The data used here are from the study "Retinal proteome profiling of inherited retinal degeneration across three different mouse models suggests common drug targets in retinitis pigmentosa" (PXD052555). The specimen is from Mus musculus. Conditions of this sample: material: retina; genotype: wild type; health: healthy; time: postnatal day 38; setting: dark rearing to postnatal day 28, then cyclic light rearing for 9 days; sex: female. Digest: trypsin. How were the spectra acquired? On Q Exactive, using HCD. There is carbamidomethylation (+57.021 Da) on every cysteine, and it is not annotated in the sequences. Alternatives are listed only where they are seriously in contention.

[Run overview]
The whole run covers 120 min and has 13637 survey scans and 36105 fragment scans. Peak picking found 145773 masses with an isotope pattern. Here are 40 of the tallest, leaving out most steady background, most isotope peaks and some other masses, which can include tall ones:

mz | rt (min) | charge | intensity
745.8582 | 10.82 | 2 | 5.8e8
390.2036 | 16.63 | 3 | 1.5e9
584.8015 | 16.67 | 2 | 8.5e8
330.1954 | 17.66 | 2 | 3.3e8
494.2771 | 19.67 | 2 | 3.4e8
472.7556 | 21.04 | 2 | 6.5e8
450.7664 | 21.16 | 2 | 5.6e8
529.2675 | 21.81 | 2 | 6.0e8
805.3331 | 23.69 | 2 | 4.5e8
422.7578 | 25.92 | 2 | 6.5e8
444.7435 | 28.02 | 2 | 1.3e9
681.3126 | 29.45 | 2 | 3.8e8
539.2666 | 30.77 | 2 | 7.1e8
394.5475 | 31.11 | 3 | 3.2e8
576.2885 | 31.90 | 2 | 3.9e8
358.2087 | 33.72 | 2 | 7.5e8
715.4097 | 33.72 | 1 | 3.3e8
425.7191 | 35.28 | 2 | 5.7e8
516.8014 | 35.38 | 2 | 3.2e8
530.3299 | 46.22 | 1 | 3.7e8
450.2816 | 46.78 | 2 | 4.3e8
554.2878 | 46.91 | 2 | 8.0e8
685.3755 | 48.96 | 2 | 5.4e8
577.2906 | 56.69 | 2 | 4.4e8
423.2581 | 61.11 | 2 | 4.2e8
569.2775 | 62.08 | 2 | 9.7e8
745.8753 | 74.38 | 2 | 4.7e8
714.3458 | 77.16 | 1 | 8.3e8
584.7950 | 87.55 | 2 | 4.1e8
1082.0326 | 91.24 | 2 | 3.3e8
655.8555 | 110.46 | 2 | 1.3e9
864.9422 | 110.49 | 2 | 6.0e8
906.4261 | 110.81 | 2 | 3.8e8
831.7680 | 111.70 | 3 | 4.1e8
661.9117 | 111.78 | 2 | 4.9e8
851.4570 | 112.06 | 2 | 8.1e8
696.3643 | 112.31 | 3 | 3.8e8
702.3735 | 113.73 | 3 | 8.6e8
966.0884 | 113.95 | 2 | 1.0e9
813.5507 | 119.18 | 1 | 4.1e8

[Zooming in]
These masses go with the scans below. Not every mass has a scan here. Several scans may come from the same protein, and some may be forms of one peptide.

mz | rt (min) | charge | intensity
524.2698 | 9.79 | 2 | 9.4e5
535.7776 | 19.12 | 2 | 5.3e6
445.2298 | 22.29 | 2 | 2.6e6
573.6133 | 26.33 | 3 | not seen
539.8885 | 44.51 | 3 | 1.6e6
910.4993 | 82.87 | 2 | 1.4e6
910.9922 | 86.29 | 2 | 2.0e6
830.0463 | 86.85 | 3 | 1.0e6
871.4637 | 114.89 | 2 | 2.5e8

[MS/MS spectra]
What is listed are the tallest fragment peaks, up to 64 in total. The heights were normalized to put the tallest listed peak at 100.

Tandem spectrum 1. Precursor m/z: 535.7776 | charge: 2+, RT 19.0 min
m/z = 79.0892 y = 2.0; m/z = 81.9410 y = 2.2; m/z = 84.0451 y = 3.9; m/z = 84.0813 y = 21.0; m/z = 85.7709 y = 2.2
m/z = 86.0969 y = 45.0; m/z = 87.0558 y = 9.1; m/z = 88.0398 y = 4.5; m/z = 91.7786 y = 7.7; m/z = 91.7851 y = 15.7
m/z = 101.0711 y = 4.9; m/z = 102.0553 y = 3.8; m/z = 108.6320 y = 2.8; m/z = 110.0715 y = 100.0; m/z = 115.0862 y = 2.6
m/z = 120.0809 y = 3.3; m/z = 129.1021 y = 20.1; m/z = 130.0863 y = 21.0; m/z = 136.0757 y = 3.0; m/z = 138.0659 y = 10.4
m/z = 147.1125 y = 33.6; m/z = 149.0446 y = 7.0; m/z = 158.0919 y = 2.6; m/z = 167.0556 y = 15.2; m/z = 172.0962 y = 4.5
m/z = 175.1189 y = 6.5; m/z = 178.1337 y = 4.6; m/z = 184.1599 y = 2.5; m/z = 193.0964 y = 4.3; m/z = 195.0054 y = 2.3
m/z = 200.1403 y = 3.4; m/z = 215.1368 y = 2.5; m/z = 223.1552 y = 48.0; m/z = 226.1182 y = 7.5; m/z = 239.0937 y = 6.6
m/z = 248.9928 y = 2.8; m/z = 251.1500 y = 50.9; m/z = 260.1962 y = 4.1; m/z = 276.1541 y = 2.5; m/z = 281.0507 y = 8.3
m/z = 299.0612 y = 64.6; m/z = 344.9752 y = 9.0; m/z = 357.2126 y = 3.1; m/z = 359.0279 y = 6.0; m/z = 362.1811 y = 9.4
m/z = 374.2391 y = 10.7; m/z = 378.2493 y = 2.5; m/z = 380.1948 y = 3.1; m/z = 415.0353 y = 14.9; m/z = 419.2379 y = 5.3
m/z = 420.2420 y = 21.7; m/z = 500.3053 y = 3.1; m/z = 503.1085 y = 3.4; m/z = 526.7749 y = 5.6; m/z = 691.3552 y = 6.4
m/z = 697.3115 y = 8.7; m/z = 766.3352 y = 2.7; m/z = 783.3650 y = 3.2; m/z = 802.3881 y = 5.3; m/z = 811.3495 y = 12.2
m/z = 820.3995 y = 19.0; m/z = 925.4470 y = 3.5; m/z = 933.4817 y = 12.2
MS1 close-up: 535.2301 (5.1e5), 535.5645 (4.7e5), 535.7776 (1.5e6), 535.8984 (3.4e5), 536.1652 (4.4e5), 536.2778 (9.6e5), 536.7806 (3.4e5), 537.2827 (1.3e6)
Labelled peaks: 84.0451 -> imm. E-H2O, 84.0813 -> imm. K-NH3, 86.0969 -> imm. L/I, 87.0558 -> imm. N, 88.0398 -> imm. D, 102.0553 -> imm. E, 110.0715 -> imm. H, 129.1021 -> y1-H2O, 130.0863 -> y1-NH3, 147.1125 -> y1, 223.1552 -> a2, 251.1500 -> b2, 260.1962 -> y2, 357.2126 -> y3-NH3, 362.1811 -> b3-H2O, 374.2391 -> y3, 380.1948 -> b3, 526.7749 -> precursor-H2O++, 691.3552 -> y6, 697.3115 -> b6, 783.3650 -> a7, 802.3881 -> y7-H2O, 811.3495 -> b7, 820.3995 -> y7, 933.4817 -> y8
Suggested sequence: HLETTDNIK 0.99
Protein: Retinal-specific phospholipid-transporting ATPase ABCA4 (Abca4, O35600)

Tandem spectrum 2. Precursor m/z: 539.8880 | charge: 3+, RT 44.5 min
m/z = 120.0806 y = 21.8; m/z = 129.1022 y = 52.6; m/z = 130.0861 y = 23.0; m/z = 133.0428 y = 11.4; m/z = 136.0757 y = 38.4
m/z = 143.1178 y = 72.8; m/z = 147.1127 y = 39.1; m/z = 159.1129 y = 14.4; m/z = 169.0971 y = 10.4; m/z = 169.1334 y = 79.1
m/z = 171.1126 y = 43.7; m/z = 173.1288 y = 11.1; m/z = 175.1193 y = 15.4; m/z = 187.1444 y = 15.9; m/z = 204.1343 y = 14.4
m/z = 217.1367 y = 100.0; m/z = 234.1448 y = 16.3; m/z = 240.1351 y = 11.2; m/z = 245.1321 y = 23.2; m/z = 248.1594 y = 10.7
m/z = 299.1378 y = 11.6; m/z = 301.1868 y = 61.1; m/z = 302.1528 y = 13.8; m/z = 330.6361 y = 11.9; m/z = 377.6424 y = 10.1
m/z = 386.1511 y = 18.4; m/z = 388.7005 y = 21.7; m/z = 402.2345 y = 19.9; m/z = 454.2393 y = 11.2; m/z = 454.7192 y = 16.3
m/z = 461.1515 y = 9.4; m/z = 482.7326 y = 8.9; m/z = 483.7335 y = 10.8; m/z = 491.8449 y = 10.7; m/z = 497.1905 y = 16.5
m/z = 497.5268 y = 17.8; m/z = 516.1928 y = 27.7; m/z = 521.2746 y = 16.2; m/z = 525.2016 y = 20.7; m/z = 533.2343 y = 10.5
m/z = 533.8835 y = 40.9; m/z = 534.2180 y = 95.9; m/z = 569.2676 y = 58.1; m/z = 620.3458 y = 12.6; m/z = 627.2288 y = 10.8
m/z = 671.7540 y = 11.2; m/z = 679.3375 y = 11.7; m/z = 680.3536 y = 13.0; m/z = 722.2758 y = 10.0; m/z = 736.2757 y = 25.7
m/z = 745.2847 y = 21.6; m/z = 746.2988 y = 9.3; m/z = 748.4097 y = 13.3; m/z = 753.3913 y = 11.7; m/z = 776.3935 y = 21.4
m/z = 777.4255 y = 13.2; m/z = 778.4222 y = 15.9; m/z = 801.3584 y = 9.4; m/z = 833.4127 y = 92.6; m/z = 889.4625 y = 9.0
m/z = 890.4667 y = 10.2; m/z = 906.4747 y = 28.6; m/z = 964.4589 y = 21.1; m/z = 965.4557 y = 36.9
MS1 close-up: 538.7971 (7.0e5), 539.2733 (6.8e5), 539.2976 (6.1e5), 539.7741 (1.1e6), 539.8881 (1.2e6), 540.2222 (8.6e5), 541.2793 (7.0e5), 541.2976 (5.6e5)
Labelled peaks: none
Suggested sequence: no reliable match

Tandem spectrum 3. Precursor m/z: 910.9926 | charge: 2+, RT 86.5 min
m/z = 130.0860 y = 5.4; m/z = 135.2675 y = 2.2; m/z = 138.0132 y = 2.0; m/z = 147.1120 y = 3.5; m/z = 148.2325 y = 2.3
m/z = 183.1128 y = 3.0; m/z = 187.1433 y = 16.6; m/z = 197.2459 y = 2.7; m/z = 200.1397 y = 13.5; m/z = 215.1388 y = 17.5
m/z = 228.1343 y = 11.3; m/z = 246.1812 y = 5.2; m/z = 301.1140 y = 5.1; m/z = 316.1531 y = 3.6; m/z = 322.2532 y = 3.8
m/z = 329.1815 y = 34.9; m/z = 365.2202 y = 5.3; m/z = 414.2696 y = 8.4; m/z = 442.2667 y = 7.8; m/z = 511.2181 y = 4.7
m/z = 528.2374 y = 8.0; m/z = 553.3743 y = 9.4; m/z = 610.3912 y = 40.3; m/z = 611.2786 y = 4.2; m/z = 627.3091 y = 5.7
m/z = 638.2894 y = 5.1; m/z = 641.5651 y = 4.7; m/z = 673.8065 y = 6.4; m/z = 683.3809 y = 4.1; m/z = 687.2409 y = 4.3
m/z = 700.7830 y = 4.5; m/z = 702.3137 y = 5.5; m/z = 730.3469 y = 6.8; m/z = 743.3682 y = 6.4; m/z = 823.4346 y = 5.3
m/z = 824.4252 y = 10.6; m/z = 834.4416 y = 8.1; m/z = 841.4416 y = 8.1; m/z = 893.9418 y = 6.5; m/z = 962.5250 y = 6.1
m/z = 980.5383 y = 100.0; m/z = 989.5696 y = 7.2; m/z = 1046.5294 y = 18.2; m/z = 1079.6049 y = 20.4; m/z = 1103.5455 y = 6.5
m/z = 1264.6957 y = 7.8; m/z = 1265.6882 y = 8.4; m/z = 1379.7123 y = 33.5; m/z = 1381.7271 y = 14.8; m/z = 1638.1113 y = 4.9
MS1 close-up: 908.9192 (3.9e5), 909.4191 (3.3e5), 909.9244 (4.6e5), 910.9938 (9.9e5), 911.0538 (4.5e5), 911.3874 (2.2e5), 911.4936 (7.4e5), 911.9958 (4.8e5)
Labelled peaks: 130.0860 -> y1-NH3, 147.1120 -> y1, 187.1433 -> a2, 200.1397 -> internal-LN-CO, 215.1388 -> b2, 228.1343 -> internal-LN, 246.1812 -> y2, 301.1140 -> internal-N(+0.98)GQ, 329.1815 -> b3, 365.2202 -> internal-GPPL, 414.2696 -> a4, 442.2667 -> b4, 553.3743 -> y5, 610.3912 -> y6, 823.4346 -> b8-H2O, 841.4416 -> b8, 962.5250 -> y10-H2O, 980.5383 -> y10, 1079.6049 -> y11, 1264.6957 -> y13, 1265.6882 -> y13 iso1, 1379.7123 -> y14
Suggested sequence: TLNIN(+0.98)GQVPTGDGPPLVK 0.98
Protein: Protein 4.1 (Epb41, P48193)

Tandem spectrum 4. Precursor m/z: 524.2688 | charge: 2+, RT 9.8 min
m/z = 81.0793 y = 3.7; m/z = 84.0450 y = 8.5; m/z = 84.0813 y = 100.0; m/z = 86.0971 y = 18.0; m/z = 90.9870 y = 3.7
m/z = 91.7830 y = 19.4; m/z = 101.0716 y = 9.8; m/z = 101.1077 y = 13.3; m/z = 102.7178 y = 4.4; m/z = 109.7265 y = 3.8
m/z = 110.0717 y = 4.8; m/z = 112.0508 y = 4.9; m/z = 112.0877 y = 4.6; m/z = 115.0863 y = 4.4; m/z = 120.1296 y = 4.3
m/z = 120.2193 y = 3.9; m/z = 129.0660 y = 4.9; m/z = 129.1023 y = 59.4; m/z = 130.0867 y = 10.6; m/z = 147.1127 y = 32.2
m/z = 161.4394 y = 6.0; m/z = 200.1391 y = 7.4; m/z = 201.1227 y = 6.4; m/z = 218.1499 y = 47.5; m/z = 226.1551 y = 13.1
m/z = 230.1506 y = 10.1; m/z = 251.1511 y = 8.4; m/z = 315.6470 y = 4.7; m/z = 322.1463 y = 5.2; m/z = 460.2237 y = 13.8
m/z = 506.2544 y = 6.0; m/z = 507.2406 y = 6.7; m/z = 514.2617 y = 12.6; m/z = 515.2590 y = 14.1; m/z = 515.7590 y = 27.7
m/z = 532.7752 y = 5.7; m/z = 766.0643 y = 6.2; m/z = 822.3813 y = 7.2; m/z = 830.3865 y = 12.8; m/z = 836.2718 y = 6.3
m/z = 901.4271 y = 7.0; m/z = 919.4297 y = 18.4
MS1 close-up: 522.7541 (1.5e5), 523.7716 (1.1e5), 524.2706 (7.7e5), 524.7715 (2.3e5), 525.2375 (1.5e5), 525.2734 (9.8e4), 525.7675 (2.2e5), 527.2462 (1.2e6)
Labelled peaks: 84.0813 -> imm. K-NH3, 86.0971 -> imm. L/I, 101.1077 -> a1, 129.1023 -> y1-H2O, 130.0867 -> y1-NH3, 147.1127 -> y1, 200.1391 -> y2-H2O, 201.1227 -> y2-NH3, 218.1499 -> y2, 226.1551 -> b2, 460.2237 -> y9++, 507.2406 -> y5, 515.2590 -> precursor-H2O++, 515.7590 -> precursor-NH3++, 822.3813 -> y8, 830.3865 -> b8, 901.4271 -> b9, 919.4297 -> y9
Suggested sequence: KPSDISSDAK 0.99
Protein: Papillary Renal Cell carcinoma (Translocation-associated) (Prcc, Q9EQC8)

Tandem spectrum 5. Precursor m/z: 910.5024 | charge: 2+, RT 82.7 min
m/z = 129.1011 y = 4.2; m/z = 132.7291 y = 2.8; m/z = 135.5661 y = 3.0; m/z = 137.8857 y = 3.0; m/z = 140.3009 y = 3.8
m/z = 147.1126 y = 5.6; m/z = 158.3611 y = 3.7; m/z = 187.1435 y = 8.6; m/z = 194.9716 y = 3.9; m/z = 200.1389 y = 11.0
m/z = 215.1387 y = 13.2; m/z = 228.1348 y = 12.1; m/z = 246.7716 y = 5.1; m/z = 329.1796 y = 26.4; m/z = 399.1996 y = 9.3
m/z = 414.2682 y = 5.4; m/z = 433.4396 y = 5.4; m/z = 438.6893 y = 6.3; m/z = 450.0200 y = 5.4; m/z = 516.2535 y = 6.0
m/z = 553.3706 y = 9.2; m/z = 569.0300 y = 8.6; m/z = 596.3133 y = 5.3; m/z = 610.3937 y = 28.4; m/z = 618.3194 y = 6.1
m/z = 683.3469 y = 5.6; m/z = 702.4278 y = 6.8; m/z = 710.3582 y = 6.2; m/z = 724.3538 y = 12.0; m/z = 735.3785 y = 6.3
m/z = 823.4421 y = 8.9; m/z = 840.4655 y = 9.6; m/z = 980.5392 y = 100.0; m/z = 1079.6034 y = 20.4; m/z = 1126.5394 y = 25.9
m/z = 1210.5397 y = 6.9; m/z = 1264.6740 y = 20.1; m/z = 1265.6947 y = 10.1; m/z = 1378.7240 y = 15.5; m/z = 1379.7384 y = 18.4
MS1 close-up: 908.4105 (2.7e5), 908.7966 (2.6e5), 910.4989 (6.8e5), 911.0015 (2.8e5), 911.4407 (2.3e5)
Relative to scan 3, this peptide measures about 0.98 Da lighter. Shared peaks include scan 3's b2, b3, y1, y5, y6, y10, y11 and y13. Moved by the same mass: scan 3's b8 to 840.4655, y14 to 1378.7240.
Labelled peaks: 129.1011 -> y1-H2O, 147.1126 -> y1, 187.1435 -> a2, 200.1389 -> internal-LN-CO, 215.1387 -> b2, 228.1348 -> internal-LN, 329.1796 -> b3, 399.1996 -> internal-NING, 553.3706 -> y5, 596.3133 -> b6-NH3, 610.3937 -> y6, 724.3538 -> b7-NH3, 823.4421 -> b8-NH3, 840.4655 -> b8, 980.5392 -> y10, 1079.6034 -> y11, 1264.6740 -> y13, 1378.7240 -> y14, 1379.7384 -> y14 iso1
Suggested sequence: TLNINGQVPTGDGPPLVK 0.99
Protein: Protein 4.1 (Epb41, P48193)

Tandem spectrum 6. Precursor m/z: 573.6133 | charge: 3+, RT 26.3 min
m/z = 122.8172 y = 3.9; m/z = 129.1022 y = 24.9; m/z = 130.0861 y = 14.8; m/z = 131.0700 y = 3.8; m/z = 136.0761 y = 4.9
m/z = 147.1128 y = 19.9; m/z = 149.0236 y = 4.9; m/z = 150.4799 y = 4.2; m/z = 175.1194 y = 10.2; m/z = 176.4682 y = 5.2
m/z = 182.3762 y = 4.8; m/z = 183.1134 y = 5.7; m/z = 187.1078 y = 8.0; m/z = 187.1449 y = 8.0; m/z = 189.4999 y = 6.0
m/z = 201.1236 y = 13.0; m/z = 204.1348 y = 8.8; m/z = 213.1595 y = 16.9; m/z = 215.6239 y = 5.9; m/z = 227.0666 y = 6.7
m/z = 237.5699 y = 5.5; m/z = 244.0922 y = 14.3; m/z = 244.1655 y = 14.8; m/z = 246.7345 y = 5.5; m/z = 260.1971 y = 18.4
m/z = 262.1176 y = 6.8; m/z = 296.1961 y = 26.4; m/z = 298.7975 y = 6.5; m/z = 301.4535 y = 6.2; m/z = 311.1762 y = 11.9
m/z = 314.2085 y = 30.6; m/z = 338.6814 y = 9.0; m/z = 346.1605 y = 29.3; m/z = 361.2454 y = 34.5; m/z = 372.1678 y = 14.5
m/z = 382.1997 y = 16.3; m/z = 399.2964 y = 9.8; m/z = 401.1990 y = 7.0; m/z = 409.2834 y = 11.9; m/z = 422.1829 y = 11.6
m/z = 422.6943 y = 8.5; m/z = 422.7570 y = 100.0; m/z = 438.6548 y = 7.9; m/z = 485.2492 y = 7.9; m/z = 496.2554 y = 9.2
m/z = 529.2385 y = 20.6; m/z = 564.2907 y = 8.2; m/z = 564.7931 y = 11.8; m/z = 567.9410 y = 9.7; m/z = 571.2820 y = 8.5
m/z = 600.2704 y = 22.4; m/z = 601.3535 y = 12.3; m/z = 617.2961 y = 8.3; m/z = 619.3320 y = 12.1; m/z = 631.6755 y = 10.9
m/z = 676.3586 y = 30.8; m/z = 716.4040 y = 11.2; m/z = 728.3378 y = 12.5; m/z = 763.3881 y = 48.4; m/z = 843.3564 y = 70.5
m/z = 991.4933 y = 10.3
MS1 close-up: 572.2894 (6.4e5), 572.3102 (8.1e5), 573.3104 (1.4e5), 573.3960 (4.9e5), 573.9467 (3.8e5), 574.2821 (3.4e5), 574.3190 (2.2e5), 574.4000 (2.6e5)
Labelled peaks: 129.1022 -> y1-H2O, 130.0861 -> y1-NH3, 147.1128 -> y1, 338.6814 -> y6++, 382.1997 -> y7++, 422.1829 -> b7++, 496.2554 -> y9++, 529.2385 -> b4, 567.9410 -> precursor-NH3+++, 600.2704 -> b5, 619.3320 -> y5, 676.3586 -> y6, 728.3378 -> b6, 763.3881 -> y7, 843.3564 -> b7, 991.4933 -> y9
Suggested sequence: RNEEAQDLSGGMQRK 0.99
Protein: Retinal-specific phospholipid-transporting ATPase ABCA4 (Abca4, O35600)

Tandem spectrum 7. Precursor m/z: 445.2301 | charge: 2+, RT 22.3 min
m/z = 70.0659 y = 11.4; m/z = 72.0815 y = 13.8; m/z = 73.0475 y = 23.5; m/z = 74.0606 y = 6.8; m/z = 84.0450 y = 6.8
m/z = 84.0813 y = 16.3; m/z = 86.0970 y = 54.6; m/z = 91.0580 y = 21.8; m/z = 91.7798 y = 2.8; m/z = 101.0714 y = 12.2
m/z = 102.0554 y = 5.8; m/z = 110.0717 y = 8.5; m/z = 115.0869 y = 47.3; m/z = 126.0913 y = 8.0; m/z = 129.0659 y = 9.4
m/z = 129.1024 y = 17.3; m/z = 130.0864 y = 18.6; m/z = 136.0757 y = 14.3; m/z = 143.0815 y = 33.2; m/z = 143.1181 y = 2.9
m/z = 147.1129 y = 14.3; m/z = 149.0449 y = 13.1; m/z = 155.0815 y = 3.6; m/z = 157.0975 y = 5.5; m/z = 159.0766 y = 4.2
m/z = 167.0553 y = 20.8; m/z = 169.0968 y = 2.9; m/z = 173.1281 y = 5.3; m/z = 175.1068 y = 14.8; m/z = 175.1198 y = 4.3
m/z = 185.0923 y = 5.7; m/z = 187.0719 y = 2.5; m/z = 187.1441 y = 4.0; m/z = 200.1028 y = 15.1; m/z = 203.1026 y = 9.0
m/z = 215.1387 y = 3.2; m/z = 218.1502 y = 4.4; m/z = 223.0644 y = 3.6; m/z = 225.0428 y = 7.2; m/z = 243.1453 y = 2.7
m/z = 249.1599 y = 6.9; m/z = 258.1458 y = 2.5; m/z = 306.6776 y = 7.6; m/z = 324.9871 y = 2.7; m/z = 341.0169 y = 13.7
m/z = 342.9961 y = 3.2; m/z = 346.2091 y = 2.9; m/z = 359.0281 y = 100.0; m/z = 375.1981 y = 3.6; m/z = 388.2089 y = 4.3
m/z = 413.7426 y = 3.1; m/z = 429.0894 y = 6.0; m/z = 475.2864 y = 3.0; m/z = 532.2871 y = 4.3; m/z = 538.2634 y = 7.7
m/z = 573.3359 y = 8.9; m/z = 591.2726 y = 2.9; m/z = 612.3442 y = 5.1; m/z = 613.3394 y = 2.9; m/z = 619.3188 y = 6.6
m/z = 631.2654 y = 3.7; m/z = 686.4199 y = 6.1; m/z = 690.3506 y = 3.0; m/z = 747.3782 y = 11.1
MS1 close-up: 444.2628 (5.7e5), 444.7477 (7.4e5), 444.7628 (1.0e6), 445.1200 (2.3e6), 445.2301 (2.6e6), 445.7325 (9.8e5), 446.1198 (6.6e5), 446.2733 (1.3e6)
Labelled peaks: 84.0450 -> imm. Q-NH3, 84.0813 -> imm. K-NH3, 101.0714 -> imm. Q, 115.0869 -> a2, 129.1024 -> y1-H2O, 130.0864 -> y1-NH3, 143.0815 -> b2, 147.1129 -> y1, 200.1028 -> b3, 218.1502 -> y2, 346.2091 -> y3, 532.2871 -> y4, 619.3188 -> y5, 690.3506 -> y6, 747.3782 -> y7
Suggested sequence: AAGASWQAK 0.99
Protein: Retinal-specific phospholipid-transporting ATPase ABCA4 (Abca4, O35600)

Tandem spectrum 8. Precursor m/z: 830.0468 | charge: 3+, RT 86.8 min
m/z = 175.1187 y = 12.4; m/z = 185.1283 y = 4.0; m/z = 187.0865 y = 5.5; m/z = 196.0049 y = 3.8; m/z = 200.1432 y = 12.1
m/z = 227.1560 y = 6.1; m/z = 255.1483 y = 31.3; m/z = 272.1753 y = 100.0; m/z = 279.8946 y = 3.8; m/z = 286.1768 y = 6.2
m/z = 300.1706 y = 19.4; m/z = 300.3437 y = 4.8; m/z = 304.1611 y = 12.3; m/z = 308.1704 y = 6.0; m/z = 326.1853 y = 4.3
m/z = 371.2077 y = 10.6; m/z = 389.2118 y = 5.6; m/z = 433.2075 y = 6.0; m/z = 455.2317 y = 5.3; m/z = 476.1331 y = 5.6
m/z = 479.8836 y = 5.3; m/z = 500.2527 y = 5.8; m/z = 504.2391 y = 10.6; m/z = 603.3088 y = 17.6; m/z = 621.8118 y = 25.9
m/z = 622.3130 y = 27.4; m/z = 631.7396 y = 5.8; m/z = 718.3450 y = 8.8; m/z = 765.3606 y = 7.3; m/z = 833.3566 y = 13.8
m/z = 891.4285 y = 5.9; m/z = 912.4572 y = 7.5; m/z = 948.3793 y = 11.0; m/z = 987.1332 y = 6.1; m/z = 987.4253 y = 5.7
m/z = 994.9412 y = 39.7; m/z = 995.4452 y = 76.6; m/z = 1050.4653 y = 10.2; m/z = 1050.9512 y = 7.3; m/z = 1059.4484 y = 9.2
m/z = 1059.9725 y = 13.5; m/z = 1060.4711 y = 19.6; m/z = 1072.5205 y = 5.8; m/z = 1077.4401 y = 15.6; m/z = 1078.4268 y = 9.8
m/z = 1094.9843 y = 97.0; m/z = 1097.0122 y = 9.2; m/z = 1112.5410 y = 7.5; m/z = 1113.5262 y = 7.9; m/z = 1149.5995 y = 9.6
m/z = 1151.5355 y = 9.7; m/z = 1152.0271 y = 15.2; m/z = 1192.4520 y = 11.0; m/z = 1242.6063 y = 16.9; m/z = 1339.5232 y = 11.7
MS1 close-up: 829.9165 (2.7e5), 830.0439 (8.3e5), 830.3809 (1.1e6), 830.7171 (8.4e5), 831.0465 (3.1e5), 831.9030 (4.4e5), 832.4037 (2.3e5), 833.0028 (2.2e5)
Labelled peaks: 175.1187 -> y1, 185.1283 -> internal-IA, 272.1753 -> a2, 300.1706 -> b2, 304.1611 -> y2, 371.2077 -> b3, 433.2075 -> y3, 500.2527 -> b4, 504.2391 -> y4, 603.3088 -> y5, 718.3450 -> y6, 833.3566 -> y7, 948.3793 -> y8, 994.9412 -> y17++, 995.4452 -> y17++ iso1, 1050.4653 -> y18-H2O++, 1050.9512 -> y18-NH3++, 1059.4484 -> y18++, 1077.4401 -> y9, 1094.9843 -> y19++, 1149.5995 -> b10, 1151.5355 -> y20++, 1152.0271 -> y20++ iso1, 1192.4520 -> y10, 1339.5232 -> y11
Suggested sequence: WIAEPAREPVFDEDDDVAEER 0.99
Protein: Retinal-specific phospholipid-transporting ATPase ABCA4 (Abca4, O35600)

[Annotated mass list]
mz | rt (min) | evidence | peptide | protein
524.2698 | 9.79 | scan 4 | KPSDISSDAK | Prcc
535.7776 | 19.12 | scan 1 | HLETTDNIK | Abca4
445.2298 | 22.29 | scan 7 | AAGASWQAK | Abca4
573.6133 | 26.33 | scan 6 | RNEEAQDLSGGMQRK | Abca4
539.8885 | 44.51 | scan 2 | unknown | -
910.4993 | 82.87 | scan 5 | TLNINGQVPTGDGPPLVK | Epb41
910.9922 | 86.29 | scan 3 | TLNIN(+0.98)GQVPTGDGPPLVK | Epb41
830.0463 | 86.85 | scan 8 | WIAEPAREPVFDEDDDVAEER | Abca4
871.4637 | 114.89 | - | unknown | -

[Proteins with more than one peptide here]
- Scans 1, 6, 7 and 8: 4 peptides of Retinal-specific phospholipid-transporting ATPase ABCA4 (Abca4, O35600). These scans cover residues 1055-1069, 1607-1615, 1904-1924 and 2263-2271 of its 2310 residues.